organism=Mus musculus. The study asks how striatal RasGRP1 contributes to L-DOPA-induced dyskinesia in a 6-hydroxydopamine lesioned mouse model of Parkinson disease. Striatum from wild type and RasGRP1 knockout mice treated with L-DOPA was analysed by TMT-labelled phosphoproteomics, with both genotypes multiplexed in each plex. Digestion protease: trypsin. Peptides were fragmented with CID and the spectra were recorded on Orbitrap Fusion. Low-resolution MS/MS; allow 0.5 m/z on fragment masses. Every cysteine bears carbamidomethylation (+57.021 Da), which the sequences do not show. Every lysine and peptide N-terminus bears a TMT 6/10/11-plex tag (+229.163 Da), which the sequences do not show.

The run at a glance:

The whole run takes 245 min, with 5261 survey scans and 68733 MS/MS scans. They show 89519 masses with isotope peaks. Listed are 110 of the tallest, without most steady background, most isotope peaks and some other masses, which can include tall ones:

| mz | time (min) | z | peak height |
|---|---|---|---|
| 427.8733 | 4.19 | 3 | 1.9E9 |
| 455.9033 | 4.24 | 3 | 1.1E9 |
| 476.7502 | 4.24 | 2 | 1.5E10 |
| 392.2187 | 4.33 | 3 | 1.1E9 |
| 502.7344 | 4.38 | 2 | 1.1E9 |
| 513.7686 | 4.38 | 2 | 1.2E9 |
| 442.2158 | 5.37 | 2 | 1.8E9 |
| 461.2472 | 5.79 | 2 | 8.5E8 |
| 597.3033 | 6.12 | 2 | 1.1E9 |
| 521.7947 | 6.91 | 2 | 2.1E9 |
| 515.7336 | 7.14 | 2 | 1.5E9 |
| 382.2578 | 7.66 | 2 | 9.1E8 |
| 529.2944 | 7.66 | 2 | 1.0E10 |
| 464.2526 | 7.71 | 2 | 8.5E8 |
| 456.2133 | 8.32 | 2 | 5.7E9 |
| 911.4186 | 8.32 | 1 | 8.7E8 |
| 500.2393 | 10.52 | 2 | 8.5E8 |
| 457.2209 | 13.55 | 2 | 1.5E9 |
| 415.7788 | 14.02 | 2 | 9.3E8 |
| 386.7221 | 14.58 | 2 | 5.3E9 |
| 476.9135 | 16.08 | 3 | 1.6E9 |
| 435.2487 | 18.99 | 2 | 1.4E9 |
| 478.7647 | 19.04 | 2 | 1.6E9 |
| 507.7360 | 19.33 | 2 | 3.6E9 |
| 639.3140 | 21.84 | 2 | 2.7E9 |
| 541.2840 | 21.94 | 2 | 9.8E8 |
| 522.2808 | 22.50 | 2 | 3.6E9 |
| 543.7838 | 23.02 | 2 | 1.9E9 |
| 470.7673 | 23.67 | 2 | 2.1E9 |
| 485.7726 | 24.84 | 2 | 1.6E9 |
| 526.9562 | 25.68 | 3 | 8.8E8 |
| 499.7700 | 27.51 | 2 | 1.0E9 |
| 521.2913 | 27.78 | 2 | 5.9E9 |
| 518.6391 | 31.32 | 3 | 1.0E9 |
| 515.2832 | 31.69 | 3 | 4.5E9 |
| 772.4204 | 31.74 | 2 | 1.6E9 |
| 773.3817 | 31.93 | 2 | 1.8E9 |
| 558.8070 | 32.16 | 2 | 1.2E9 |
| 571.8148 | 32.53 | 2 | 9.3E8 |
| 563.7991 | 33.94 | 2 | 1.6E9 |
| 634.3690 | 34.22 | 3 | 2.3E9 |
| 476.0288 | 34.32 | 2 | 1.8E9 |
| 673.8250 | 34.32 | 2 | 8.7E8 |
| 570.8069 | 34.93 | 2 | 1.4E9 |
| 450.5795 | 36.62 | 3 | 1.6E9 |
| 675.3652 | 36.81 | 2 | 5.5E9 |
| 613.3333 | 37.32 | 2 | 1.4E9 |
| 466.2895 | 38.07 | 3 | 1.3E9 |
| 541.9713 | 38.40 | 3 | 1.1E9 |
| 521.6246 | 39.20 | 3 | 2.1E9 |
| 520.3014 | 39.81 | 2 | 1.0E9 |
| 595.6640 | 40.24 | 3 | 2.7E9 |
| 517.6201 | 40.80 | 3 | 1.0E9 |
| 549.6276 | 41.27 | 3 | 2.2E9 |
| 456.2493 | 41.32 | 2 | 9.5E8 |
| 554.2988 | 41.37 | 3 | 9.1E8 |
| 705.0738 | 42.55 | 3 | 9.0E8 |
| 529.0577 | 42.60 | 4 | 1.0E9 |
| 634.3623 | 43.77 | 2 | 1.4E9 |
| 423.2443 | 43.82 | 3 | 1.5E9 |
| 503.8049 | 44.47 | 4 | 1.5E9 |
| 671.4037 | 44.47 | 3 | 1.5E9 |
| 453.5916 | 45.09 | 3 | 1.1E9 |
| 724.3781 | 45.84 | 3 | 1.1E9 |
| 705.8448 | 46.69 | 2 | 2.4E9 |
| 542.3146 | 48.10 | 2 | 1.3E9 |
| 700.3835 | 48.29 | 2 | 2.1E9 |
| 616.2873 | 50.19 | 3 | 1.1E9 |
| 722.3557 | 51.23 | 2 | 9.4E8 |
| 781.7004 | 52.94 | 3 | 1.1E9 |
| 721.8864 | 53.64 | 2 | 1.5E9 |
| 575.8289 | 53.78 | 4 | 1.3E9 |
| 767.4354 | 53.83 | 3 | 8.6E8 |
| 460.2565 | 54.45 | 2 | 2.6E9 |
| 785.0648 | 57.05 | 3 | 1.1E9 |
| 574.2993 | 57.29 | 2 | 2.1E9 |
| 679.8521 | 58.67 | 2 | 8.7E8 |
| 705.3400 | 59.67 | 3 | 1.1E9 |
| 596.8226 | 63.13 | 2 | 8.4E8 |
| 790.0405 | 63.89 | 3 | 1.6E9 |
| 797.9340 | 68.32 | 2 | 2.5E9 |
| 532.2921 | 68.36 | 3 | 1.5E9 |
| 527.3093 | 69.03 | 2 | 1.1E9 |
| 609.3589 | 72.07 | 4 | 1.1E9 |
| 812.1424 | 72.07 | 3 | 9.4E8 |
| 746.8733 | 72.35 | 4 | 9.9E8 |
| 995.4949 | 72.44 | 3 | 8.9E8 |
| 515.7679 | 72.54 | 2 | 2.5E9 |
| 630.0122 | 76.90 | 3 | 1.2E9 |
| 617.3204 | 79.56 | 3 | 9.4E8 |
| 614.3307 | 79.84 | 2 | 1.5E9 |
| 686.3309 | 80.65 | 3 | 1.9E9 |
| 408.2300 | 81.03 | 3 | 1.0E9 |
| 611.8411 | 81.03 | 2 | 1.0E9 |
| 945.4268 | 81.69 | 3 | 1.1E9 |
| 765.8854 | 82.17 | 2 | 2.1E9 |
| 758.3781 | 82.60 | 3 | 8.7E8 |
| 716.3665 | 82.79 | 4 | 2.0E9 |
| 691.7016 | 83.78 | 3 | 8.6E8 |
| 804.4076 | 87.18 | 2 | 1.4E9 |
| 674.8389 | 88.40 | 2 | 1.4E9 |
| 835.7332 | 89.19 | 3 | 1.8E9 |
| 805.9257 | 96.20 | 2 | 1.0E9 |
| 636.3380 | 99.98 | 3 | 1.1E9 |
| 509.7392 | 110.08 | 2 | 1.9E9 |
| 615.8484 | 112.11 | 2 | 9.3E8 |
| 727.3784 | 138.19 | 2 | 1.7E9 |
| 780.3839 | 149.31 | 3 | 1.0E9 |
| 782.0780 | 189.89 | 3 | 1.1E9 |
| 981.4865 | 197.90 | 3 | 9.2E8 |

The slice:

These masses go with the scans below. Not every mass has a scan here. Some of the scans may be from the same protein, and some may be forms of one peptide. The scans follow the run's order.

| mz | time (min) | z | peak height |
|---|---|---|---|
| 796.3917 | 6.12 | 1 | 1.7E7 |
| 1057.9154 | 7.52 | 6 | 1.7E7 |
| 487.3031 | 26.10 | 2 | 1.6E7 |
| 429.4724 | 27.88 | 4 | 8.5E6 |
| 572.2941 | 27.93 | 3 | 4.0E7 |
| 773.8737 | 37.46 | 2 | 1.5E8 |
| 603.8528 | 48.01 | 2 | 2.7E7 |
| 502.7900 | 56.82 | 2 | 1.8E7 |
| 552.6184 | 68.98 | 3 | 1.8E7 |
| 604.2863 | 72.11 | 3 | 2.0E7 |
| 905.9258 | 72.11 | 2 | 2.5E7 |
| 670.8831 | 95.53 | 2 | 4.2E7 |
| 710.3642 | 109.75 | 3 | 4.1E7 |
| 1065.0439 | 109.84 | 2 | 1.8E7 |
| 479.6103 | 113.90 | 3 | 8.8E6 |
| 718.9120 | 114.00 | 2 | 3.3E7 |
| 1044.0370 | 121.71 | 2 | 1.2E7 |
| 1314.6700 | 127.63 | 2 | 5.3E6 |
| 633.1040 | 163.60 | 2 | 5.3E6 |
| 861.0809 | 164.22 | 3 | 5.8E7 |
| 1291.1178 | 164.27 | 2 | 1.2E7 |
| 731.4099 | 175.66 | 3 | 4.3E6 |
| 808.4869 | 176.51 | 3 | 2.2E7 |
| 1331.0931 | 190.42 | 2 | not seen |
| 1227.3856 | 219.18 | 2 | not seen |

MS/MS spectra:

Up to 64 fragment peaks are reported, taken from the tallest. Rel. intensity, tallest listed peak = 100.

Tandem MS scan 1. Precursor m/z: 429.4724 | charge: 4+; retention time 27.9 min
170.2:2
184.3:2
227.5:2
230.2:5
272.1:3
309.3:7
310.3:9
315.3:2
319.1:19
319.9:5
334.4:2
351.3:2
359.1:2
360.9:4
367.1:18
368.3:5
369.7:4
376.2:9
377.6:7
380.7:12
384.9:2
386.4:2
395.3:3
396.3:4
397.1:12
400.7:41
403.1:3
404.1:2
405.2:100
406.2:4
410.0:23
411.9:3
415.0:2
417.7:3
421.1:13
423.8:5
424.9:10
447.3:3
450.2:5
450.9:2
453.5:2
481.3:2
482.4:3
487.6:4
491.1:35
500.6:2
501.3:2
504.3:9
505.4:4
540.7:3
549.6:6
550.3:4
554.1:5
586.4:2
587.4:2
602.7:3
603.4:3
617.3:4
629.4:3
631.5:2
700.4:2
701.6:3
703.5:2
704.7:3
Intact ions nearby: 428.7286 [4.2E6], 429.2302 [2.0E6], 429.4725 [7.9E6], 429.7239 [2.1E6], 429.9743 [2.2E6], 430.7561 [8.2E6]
Putative peptide: HSGGS[+79.9663]PEHLQK
Reliability: 0.90
Close rivals: HS[+79.9663]GGSPEHLQK (0.05)
Matched peaks for the leading candidate: b5-H3PO4++ (319.1), b1 (367.1), y1 (376.2), p-H3PO4++++ (405.2), y9+++ (421.1), p-H2O++++ (424.9), y6++ (491.1), y2 (504.3), y2 iso1 (505.4), y3 (617.3)

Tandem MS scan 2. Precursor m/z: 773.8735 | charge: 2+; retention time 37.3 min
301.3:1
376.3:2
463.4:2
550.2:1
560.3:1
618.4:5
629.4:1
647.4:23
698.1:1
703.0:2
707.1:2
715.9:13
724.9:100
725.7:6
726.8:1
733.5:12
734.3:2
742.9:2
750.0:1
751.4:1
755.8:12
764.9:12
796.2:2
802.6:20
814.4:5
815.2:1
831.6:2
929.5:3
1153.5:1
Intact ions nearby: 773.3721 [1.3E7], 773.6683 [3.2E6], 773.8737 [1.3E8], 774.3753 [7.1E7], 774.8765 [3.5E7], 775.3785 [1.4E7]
Putative peptide: none found

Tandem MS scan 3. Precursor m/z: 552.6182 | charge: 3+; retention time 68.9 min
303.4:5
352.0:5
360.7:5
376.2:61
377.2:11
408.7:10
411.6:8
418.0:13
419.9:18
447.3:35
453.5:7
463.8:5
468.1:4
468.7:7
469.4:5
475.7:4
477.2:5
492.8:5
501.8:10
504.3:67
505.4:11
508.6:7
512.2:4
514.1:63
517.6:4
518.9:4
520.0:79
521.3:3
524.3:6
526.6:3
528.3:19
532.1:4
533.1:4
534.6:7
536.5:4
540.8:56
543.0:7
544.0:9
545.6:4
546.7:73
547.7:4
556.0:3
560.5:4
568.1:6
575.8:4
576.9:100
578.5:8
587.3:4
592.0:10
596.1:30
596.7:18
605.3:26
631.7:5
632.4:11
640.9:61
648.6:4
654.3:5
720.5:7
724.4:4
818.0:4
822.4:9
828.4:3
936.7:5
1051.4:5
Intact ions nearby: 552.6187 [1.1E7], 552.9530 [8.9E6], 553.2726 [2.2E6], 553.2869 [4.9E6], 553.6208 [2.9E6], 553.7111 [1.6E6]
Putative peptide: SGLS[+79.9663]PANDTGAK
Reliability: 0.70
Close rivals: S[+79.9663]GLSPANDTGAK (0.30)
Matched peaks for the leading candidate: y5++ (360.7), y1 (376.2), y1 iso1 (377.2), y6-H2O++ (408.7), b6++ (411.6), y6++ (418.0), b7-H3PO4++ (419.9), y2 (447.3), b7++ (468.7), b8-H3PO4++ (477.2), y8++ (501.8), y3 (504.3), y3 iso1 (505.4), p-H3PO4+++ (520.0), b9-H3PO4++ (528.3), p-H2O+++ (546.7), b9++ (576.9), y4-H2O (587.3), b11-H3PO4++ (592.0), b10-H2O++ or b10-NH3++ (596.7), y4 or b10++ (605.3), b11++ (640.9), b4 (654.3), y5 (720.5), b6-H3PO4 (724.4), b6 (822.4), b8 (1051.4)

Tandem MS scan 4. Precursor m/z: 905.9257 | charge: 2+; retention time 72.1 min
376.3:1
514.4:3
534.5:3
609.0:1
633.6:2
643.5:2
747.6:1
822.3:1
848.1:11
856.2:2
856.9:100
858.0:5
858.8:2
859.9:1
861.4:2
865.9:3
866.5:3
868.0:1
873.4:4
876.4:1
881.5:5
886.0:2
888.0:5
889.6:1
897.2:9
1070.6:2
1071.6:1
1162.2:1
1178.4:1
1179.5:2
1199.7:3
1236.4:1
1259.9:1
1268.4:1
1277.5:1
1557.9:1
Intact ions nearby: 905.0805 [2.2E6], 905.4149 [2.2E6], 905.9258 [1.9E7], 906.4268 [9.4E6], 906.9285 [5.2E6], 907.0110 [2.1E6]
Putative peptide: SQS[+79.9663]EYCNVGTK
Reliability: 0.85
Close rivals: S[+79.9663]QSEYCNVGTK (0.10)
Matched peaks for the leading candidate: b3-H3PO4 (514.4), y3 (534.5), b4-H3PO4 (643.5), p-H3PO4++ (856.9), p-H2O++ (897.2), y7 (1070.6), y7 iso1 (1071.6), y8 (1199.7)

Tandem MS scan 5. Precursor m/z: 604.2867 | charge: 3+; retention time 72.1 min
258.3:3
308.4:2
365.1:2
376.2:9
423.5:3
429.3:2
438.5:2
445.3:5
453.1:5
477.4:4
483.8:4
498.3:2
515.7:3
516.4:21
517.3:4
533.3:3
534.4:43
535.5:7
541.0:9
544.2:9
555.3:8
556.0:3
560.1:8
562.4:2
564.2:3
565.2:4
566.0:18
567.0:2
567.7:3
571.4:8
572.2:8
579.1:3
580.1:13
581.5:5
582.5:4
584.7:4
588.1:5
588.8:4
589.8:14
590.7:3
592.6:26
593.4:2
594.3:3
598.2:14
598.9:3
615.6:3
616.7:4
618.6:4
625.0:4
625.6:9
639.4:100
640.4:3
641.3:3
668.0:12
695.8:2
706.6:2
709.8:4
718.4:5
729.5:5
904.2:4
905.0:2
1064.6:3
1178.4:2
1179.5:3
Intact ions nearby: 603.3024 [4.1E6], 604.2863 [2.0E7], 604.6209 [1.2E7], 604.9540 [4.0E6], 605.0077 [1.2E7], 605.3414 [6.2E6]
Putative peptide: SQS[+79.9663]EYCNVGTK
Reliability: 0.80
Close rivals: S[+79.9663]QSEYCNVGTK (0.10); SQSEY[+79.9663]CNVGTK (0.05)
Matched peaks for the leading candidate: y1 (376.2), b2 (445.3), y2 (477.4), b6-H3PO4++ (483.8), y3-H2O (516.4), y3 (534.4), y3 iso1 (535.5), b7-H3PO4++ (541.0), b7++ (589.8), b3-H2O (594.3), b8++ (639.4), b9++ (668.0), b10++ (718.4), b6 (1064.6), b7 (1178.4), b8-H3PO4 (1179.5)

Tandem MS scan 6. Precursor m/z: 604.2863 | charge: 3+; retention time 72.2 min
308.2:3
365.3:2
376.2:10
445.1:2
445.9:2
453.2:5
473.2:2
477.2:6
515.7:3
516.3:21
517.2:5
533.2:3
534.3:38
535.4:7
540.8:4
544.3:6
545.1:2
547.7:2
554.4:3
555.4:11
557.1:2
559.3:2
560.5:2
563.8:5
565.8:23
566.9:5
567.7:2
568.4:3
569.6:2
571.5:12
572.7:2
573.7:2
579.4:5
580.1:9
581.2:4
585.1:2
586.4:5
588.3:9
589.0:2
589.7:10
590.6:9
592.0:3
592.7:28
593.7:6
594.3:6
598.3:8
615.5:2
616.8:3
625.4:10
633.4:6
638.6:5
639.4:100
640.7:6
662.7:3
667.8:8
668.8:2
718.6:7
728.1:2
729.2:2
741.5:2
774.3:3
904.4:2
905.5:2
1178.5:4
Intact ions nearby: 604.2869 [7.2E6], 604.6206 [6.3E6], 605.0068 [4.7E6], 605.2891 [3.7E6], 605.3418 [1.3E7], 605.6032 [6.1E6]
Putative peptide: SQS[+79.9663]EYCNVGTK
Reliability: 0.60
Close rivals: S[+79.9663]QSEYCNVGTK (0.20); SQSEY[+79.9663]CNVGTK (0.15)
Matched peaks for the leading candidate: y1 (376.2), y2 (477.2), y3-H2O (516.3), y3-H2O iso1 (517.2), y3 (534.3), y3 iso1 (535.4), b7-H3PO4++ (540.8), p-H3PO4+++ (571.5), b7++ (589.7), p-H2O+++ (598.3), y4-H2O (615.5), y4 (633.4), b8++ (639.4), b9++ (667.8), b4 (741.5), b5 (904.4), b7 (1178.5)

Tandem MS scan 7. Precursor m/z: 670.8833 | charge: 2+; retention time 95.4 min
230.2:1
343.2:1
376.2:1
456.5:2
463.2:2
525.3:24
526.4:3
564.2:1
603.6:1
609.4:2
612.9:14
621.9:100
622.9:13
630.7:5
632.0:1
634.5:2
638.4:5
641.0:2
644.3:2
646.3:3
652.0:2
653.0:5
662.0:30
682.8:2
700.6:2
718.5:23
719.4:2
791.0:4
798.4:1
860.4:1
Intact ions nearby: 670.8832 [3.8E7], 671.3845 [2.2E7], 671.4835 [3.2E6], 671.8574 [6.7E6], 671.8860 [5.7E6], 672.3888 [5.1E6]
Putative peptide: LLS[+79.9663]PGTSK
Reliability: 0.99
Matched peaks: b2 (456.5), y2 (463.2), b3-H3PO4 (525.3), b3-H3PO4 iso1 (526.4), p-H3PO4++ (621.9), p-H2O++ (662.0), y5 (718.5), y5 iso1 (719.4)

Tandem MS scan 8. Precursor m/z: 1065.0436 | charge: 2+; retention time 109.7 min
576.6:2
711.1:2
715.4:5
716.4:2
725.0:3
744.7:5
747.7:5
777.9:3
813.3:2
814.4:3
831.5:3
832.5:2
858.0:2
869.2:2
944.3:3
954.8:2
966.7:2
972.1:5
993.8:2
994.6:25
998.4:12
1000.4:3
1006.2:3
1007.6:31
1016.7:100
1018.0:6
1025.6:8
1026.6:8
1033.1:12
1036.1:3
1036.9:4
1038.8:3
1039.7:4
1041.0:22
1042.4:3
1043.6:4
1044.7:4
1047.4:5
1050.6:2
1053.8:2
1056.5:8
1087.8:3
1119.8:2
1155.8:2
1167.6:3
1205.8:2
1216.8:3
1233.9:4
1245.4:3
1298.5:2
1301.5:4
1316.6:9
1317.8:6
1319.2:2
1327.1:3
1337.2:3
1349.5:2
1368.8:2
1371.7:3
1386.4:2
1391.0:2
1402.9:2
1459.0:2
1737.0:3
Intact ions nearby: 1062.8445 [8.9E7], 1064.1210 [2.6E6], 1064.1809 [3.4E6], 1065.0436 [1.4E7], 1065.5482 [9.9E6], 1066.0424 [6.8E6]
Putative peptide: STS[+79.9663]IDTGPTESPASLK
Reliability: 0.40
Close rivals: ST[+79.9663]SIDTGPTESPASLK (0.25); S[+79.9663]TSIDTGPTESPASLK (0.25)
Matched peaks for the leading candidate: y3 (576.6), b5-H3PO4 (715.4), b5 (813.3), y6-NH3 (814.4), y6 (831.5), y6 iso1 (832.5), y8-H2O (1043.6), b8-H2O (1050.6), b10 (1298.5), y11 (1316.6), y11 iso1 (1317.8)

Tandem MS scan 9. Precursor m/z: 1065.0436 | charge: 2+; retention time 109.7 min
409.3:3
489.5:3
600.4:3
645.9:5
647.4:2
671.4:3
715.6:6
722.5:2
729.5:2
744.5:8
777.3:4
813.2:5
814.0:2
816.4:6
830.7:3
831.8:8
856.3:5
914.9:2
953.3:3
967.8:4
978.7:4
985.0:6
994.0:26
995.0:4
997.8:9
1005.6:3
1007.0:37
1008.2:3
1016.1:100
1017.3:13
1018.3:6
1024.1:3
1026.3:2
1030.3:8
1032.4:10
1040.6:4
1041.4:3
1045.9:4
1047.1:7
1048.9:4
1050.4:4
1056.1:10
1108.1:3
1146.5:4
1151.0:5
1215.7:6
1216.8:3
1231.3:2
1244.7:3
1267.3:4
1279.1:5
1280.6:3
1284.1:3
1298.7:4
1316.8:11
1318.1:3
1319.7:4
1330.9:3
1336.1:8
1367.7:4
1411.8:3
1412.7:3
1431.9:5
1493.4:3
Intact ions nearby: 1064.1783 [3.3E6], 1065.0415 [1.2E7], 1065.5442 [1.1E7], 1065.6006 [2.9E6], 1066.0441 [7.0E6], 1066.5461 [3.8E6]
Putative peptide: STS[+79.9663]IDTGPTESPASLK
Reliability: 0.75
Close rivals: S[+79.9663]TSIDTGPTESPASLK (0.15); ST[+79.9663]SIDTGPTESPASLK (0.10)
Matched peaks for the leading candidate: y2 (489.5), b4-H3PO4 (600.4), y4 (647.4), b5-H3PO4 (715.6), y5 (744.5), b6-H3PO4 (816.4), y6 (831.8), p-H3PO4++ (1016.1), b8-H2O (1050.4), p-H2O++ (1056.1), y10 (1215.7), y10 iso1 (1216.8), b10-H2O (1280.6), y11 (1316.8), b11-H2O (1367.7), y12 (1431.9)

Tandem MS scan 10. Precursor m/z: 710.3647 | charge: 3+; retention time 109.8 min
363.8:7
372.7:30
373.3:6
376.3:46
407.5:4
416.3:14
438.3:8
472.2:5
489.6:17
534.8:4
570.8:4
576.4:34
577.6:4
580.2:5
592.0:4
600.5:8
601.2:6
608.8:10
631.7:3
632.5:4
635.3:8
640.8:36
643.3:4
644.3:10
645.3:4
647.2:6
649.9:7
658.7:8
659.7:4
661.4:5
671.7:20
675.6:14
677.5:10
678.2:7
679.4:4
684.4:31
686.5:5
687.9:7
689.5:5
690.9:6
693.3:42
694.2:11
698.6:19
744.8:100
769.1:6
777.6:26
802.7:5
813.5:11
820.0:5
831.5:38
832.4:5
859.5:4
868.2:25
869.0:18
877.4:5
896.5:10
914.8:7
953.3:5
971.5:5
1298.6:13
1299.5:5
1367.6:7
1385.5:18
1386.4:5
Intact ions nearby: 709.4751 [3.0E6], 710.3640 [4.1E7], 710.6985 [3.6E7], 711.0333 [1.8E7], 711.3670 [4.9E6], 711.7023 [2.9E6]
Putative peptide: STS[+79.9663]IDTGPTESPASLK
Reliability: 0.45
Close rivals: ST[+79.9663]SIDTGPTESPASLK (0.40); S[+79.9663]TSIDTGPTESPASLK (0.10)
Matched peaks for the leading candidate: y5++ (372.7), y1 (376.3), y6++ (416.3), y2 (489.6), b8++ (534.8), y3 (576.4), y9++ (580.2), b4-H3PO4 (600.5), y10++ (608.8), b10-H2O++ (640.8), b11-H3PO4++ (644.3), y11++ (658.7), b11-H2O++ (684.4), b11++ (693.3), y5 (744.8), b13++ (777.6), b5 (813.5), y6 (831.5), y6 iso1 (832.4), b15++ (877.4), b6-H2O (896.5), b7 (971.5), b10 (1298.6), b10 iso1 (1299.5), b11 (1385.5), b11 iso1 (1386.4)

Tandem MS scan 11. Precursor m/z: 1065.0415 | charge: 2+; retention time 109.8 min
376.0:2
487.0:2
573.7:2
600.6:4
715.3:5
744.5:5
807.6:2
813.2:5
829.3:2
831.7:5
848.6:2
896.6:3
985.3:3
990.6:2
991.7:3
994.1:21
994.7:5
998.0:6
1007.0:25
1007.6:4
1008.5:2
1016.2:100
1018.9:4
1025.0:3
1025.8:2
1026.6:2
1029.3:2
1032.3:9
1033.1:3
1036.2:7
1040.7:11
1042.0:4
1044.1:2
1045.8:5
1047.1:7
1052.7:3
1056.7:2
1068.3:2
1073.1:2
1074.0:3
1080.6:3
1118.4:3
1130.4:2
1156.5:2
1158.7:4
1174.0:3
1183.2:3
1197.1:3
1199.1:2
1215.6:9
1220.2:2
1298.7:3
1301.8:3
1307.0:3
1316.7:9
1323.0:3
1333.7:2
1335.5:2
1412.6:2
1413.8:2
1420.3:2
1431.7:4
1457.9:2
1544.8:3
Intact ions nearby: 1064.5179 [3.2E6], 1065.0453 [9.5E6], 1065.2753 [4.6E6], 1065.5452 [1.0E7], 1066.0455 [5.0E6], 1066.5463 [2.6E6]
Putative peptide: STS[+79.9663]IDTGPTESPASLK
Reliability: 0.40
Close rivals: S[+79.9663]TSIDTGPTESPASLK (0.40); ST[+79.9663]SIDTGPTESPASLK (0.20)
Matched peaks for the leading candidate: b5-H3PO4 (715.3), y5 (744.5), b5 (813.2), p-H3PO4++ (1016.2), b8 (1068.3), y9 (1158.7), y10 (1215.6), y11 (1316.7), y12-H2O (1413.8), y12 (1431.7), y13 (1544.8)

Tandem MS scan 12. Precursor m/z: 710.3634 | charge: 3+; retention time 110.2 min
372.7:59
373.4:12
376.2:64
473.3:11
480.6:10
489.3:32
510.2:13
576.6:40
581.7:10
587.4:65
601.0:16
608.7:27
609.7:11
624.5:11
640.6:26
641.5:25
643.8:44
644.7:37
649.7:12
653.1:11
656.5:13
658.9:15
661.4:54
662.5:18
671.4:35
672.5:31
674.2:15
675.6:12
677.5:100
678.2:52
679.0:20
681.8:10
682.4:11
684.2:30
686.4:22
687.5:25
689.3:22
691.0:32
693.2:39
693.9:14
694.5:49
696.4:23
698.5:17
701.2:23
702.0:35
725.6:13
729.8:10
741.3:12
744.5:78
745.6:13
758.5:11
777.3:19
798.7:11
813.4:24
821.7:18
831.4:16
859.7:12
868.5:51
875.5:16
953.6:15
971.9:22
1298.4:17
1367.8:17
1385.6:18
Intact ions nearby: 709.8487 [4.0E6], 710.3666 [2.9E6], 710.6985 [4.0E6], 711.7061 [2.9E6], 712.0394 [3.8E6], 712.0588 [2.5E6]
Putative peptide: STS[+79.9663]IDTGPTESPASLK
Reliability: 0.50
Close rivals: ST[+79.9663]SIDTGPTESPASLK (0.30); S[+79.9663]TSIDTGPTESPASLK (0.15)
Matched peaks for the leading candidate: y5++ (372.7), y1 (376.2), y2 (489.3), b10-H3PO4++ (601.0), y10++ (608.7), y11++ (658.9), p-H3PO4+++ (677.5), b11++ or b12-H3PO4++ (693.2), y5 (744.5), y5 iso1 (745.6), b13++ (777.3), b5 (813.4), y6 (831.4), b15-H2O++ (868.5), b11 (1385.6)

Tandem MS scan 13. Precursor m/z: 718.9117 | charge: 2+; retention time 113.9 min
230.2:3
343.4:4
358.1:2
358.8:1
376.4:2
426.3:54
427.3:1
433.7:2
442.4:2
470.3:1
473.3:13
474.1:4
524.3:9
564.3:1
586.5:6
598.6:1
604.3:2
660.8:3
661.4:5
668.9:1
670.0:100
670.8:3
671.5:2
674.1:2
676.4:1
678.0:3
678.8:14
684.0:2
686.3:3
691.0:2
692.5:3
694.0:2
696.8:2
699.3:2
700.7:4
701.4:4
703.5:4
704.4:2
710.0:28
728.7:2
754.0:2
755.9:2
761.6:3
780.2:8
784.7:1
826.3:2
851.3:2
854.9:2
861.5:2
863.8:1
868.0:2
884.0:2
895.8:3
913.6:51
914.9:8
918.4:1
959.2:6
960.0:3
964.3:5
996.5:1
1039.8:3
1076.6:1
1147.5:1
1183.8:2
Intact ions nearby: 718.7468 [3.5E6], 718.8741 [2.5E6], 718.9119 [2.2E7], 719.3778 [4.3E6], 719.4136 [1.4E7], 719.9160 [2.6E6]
Putative peptide: IT[+79.9663]PTELPK
Reliability: 0.98
Matched peaks: b1 (343.4), b2-H3PO4 (426.3), b2-H3PO4 iso1 (427.3), y2 (473.3), b2 (524.3), y3 (586.5), p-H3PO4++ (670.0), p-H2O++ (710.0), b5 (851.3), y6 (913.6), b6 (964.3), y7-H3PO4 (996.5)

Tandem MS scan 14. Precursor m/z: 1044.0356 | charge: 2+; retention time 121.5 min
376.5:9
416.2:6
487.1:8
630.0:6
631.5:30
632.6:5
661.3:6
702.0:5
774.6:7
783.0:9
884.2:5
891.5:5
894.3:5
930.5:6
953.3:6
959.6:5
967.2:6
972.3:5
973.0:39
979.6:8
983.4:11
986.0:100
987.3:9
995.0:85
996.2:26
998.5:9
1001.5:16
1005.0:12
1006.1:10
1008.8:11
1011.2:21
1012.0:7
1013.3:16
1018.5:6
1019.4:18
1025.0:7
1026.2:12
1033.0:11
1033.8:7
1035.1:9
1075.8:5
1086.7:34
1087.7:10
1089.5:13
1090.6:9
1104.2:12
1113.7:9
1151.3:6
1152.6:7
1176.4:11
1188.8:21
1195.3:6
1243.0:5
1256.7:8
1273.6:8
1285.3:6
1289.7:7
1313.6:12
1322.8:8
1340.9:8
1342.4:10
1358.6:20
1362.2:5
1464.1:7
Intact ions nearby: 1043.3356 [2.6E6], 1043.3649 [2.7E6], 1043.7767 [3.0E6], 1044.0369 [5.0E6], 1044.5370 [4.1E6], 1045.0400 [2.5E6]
Putative peptide: ADASSLTVDVTS[+79.9663]PASK
Reliability: 0.98
Matched peaks: y1 (376.5), b2 (416.2), b3 (487.1), y4 (631.5), y4 iso1 (632.6), b5 (661.3), b6 (774.6), p-H3PO4++ (995.0), y7 (998.5), p-H2O++ (1035.1), b9 (1089.5), b9 iso1 (1090.6), y8 (1113.7), b10 (1188.8), b11 (1289.7), y10 (1313.6), b12-H3PO4 (1358.6)

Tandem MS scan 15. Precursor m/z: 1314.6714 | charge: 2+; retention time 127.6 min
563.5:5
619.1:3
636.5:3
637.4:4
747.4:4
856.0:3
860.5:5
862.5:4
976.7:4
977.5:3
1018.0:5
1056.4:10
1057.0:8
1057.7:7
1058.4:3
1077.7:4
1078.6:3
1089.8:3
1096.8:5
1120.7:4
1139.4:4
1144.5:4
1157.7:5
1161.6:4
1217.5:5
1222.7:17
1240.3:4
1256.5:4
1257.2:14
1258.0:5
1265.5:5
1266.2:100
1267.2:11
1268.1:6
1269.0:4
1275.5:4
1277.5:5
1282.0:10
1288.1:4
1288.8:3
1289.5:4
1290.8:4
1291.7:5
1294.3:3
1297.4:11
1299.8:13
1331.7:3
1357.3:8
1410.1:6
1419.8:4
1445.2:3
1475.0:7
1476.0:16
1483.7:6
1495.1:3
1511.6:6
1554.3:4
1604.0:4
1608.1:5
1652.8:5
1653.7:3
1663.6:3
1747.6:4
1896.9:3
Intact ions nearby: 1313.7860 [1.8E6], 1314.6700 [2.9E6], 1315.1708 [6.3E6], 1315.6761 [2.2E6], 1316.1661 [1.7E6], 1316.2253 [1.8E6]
Putative peptide: SAFTPATATGSSPS[+79.9663]PVLGQGEK
Reliability: 0.60
Close rivals: SAFTPATATGSS[+79.9663]PSPVLGQGEK (0.20)
Matched peaks for the leading candidate: b4 (636.5), y5 (747.4), y6 (860.5), y15++ (862.5), y8 (1056.4), b9 (1077.7), b9 iso1 (1078.6), y10-H3PO4 (1222.7), b12-H2O (1290.8), y14 (1652.8), y14 iso1 (1653.7)

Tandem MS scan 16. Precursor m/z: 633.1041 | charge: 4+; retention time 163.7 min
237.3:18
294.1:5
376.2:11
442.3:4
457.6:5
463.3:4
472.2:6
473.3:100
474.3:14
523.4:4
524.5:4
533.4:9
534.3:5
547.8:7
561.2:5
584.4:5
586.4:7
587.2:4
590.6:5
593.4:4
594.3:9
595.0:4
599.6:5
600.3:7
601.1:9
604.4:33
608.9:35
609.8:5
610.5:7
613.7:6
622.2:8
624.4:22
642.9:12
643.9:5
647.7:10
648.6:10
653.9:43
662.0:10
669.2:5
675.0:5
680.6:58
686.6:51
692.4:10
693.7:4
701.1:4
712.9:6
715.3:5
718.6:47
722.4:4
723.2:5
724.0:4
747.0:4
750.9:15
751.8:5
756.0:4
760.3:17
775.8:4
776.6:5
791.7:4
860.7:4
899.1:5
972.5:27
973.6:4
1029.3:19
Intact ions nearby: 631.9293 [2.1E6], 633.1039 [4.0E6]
Putative peptide: LLS[+79.9663]PGTSKIT[+79.9663]PTELPK
Reliability: 0.75
Close rivals: LLSPGT[+79.9663]SKIT[+79.9663]PTELPK (0.10); LLSPGTS[+79.9663]KIT[+79.9663]PTELPK (0.05)
Matched peaks for the leading candidate: y2++ (237.3), y1 (376.2), y2 (473.3), y2 iso1 (474.3), y3 (586.4), y8++ or y12+++ (604.4), p-H3PO4++++ (608.9), b4-H3PO4 (622.2), b8++ (662.0), a4 or y14+++ (692.4), b9++ (718.6), b10-H3PO4++ or b5-NH3 (760.3), b13++ (972.5)

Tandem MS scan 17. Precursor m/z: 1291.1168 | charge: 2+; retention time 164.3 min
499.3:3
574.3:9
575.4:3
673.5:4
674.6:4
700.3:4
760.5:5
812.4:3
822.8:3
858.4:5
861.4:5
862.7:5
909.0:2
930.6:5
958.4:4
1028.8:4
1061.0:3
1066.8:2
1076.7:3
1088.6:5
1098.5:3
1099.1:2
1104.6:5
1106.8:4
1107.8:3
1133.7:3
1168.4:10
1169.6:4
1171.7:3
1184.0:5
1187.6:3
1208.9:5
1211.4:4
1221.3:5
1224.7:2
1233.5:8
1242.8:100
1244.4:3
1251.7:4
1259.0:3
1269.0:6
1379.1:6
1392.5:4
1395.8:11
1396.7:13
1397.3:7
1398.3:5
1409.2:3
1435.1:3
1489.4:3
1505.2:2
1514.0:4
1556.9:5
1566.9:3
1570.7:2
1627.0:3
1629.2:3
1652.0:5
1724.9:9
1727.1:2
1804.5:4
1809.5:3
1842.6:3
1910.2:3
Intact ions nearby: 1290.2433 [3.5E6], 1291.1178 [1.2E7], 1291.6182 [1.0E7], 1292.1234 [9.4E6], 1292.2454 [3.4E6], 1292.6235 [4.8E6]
Putative peptide: AQS[+79.9663]FDVASAPPAAEWAVPQSSR
Reliability: 0.90
Matched peaks: y5 (574.3), y5 iso1 (575.4), y6 (673.5), b5-H3PO4 (760.5), b5 (858.4), y17++ (862.7), b9-H3PO4 (1088.6), b8-NH3 (1098.5), b9-H2O (1168.4), y13 (1395.8)

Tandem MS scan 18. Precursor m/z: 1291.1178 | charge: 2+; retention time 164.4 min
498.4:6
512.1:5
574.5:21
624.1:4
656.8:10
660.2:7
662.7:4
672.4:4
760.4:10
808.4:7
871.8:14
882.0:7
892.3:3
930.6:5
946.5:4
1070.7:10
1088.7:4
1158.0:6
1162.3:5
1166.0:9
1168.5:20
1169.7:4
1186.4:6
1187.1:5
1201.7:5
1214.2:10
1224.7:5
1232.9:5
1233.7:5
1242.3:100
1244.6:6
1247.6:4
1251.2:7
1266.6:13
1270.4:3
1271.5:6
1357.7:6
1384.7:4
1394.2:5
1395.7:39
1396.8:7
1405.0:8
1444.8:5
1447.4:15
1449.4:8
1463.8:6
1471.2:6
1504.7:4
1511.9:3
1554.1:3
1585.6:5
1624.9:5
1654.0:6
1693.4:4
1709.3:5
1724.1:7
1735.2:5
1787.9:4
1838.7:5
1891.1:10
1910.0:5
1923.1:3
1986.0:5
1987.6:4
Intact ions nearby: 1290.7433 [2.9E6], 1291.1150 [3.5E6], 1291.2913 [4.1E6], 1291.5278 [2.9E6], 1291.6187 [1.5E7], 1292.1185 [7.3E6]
Putative peptide: AQS[+79.9663]FDVASAPPAAEWAVPQSSR
Reliability: 0.90
Matched peaks: b3-H3PO4 (498.4), y5 (574.5), b5-H3PO4 (760.4), b9-H3PO4 (1088.7), b9-H2O (1168.5), y11 (1201.7), p-H3PO4++ (1242.3), b10-NH3 (1266.6), y13 (1395.7), y13 iso1 (1396.8), y16 (1624.9), y17 (1724.1), b16-H2O (1891.1), b17-H3PO4 (1910.0)

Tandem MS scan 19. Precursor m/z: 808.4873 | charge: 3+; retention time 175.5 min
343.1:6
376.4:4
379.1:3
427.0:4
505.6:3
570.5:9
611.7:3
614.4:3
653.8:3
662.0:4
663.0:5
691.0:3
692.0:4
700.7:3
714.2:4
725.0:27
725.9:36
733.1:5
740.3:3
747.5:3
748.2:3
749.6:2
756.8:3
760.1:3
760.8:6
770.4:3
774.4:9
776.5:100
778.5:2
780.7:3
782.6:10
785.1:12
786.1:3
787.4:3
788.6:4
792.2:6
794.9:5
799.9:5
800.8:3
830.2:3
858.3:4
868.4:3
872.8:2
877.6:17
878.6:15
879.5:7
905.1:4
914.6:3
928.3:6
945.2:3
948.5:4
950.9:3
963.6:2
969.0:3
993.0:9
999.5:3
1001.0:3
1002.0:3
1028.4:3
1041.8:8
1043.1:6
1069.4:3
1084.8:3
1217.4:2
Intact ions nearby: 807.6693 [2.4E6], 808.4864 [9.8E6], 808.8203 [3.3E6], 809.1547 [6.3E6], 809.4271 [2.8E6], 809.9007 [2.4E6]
Putative peptide: no peptide assigned

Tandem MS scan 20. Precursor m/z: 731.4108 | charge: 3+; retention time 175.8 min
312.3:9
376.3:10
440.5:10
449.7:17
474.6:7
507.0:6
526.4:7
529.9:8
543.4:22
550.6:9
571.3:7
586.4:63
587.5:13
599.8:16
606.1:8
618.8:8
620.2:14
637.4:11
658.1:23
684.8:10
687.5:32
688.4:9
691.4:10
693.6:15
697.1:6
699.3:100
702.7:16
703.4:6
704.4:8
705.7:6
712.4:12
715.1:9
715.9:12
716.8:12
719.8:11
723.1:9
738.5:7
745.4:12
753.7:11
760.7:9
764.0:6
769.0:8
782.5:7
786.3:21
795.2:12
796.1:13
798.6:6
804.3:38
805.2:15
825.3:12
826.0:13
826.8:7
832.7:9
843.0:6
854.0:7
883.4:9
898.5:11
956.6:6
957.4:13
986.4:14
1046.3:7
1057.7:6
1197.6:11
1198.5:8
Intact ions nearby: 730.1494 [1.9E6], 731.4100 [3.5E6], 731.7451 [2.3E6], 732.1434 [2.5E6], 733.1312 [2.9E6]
Putative peptide: ISLPGQMTGT[+79.9663]PITPLK
Reliability: 0.95
Matched peaks: y1 (376.3), b3 (543.4), y3 (586.4), y3 iso1 (587.5), y9++ (618.8), y4 (687.5), y4 iso1 (688.4), b11++ (697.1), b12-H3PO4++ (704.4), b12++ (753.7), y5-H2O (782.5), b13++ (804.3), b7 (956.6), b8 (1057.7), b10-H3PO4 (1197.6), b10-H3PO4 iso1 (1198.5)

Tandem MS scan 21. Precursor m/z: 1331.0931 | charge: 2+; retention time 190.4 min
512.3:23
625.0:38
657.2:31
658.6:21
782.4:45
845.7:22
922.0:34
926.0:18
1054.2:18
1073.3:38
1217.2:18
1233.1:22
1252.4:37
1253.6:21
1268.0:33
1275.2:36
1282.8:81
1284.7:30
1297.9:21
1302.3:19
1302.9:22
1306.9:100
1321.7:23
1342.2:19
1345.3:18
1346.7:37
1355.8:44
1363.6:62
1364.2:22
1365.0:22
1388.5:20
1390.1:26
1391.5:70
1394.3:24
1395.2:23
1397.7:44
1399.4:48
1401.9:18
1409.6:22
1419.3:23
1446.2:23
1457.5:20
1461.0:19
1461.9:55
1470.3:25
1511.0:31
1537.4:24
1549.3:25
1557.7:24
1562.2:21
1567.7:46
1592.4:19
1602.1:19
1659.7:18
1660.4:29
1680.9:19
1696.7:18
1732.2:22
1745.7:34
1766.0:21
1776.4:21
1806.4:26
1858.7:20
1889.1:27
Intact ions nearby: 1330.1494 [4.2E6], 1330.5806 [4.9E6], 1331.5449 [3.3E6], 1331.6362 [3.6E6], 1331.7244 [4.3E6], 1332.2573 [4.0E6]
Putative peptide: none found

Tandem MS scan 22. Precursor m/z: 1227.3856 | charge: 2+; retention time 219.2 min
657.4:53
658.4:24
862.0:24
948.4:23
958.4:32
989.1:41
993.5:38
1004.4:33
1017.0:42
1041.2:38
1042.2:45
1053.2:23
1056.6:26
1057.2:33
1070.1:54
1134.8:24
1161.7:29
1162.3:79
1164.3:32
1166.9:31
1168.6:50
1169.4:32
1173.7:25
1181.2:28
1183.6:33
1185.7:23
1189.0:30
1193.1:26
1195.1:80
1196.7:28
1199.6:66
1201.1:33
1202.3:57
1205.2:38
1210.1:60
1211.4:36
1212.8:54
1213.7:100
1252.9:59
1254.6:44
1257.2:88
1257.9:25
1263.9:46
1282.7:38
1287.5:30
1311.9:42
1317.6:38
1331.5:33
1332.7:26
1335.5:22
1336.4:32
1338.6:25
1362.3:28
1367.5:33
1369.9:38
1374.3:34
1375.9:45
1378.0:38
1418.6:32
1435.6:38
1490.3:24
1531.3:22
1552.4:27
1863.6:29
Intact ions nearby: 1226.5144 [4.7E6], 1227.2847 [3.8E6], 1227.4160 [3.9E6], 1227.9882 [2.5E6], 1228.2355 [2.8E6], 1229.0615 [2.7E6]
Putative peptide: unassigned

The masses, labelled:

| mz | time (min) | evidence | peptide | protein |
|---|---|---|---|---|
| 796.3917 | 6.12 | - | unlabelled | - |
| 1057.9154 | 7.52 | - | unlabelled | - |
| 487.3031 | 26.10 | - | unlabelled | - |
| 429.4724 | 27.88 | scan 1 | HSGGS[+79.9663]PEHLQK (site uncertain) | Ccdc85a |
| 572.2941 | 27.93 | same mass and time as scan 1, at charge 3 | HSGGS[+79.9663]PEHLQK (site uncertain) | Ccdc85a |
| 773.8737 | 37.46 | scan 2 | unlabelled | - |
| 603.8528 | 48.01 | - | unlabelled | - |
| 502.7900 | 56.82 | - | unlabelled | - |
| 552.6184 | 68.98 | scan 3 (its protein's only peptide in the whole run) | SGLS[+79.9663]PANDTGAK (site uncertain) | Nmt1 (rests on one peptide) |
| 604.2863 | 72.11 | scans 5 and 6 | SQS[+79.9663]EYCNVGTK (site uncertain) | Wdfy3 |
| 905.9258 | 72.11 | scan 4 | SQS[+79.9663]EYCNVGTK (site uncertain) | Wdfy3 |
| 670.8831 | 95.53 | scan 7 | LLS[+79.9663]PGTSK | Itsn1 |
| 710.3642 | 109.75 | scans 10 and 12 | STS[+79.9663]IDTGPTESPASLK (site uncertain) | Itsn1 |
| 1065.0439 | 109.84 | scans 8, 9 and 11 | STS[+79.9663]IDTGPTESPASLK (site uncertain) | Itsn1 |
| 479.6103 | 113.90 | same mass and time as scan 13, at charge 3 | IT[+79.9663]PTELPK | Itsn1 |
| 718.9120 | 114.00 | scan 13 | IT[+79.9663]PTELPK | Itsn1 |
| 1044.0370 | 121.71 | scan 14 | ADASSLTVDVTS[+79.9663]PASK | Gorasp2 |
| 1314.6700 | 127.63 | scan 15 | SAFTPATATGSSPS[+79.9663]PVLGQGEK (site uncertain) | Itsn1 |
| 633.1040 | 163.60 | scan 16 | LLS[+79.9663]PGTSKIT[+79.9663]PTELPK (site uncertain) | Itsn1 |
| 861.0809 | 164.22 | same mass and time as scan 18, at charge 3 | AQS[+79.9663]FDVASAPPAAEWAVPQSSR | Itsn1 |
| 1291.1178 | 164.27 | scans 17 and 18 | AQS[+79.9663]FDVASAPPAAEWAVPQSSR | Itsn1 |
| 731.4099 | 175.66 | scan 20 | ISLPGQMTGT[+79.9663]PITPLK | Gorasp2 |
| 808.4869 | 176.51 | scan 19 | unlabelled | - |
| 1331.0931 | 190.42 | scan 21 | unlabelled | - |
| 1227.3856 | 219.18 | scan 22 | unlabelled | - |

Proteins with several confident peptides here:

- Scans 7, 8, 9, 10, 11, 12, 13, 15, 16, 17 and 18: 6 peptides of Intersectin-1 (Itsn1, Q9Z0R4). These scans cover residues 201-222, 884-905, 969-984 and 1128-1143 of its 1714 residues.
- Scans 14 and 20: 2 peptides of PDZ GRASP-type domain-containing protein (Gorasp2, Q3TG07). These scans cover residues 193-208 and 387-402 of its 431 residues.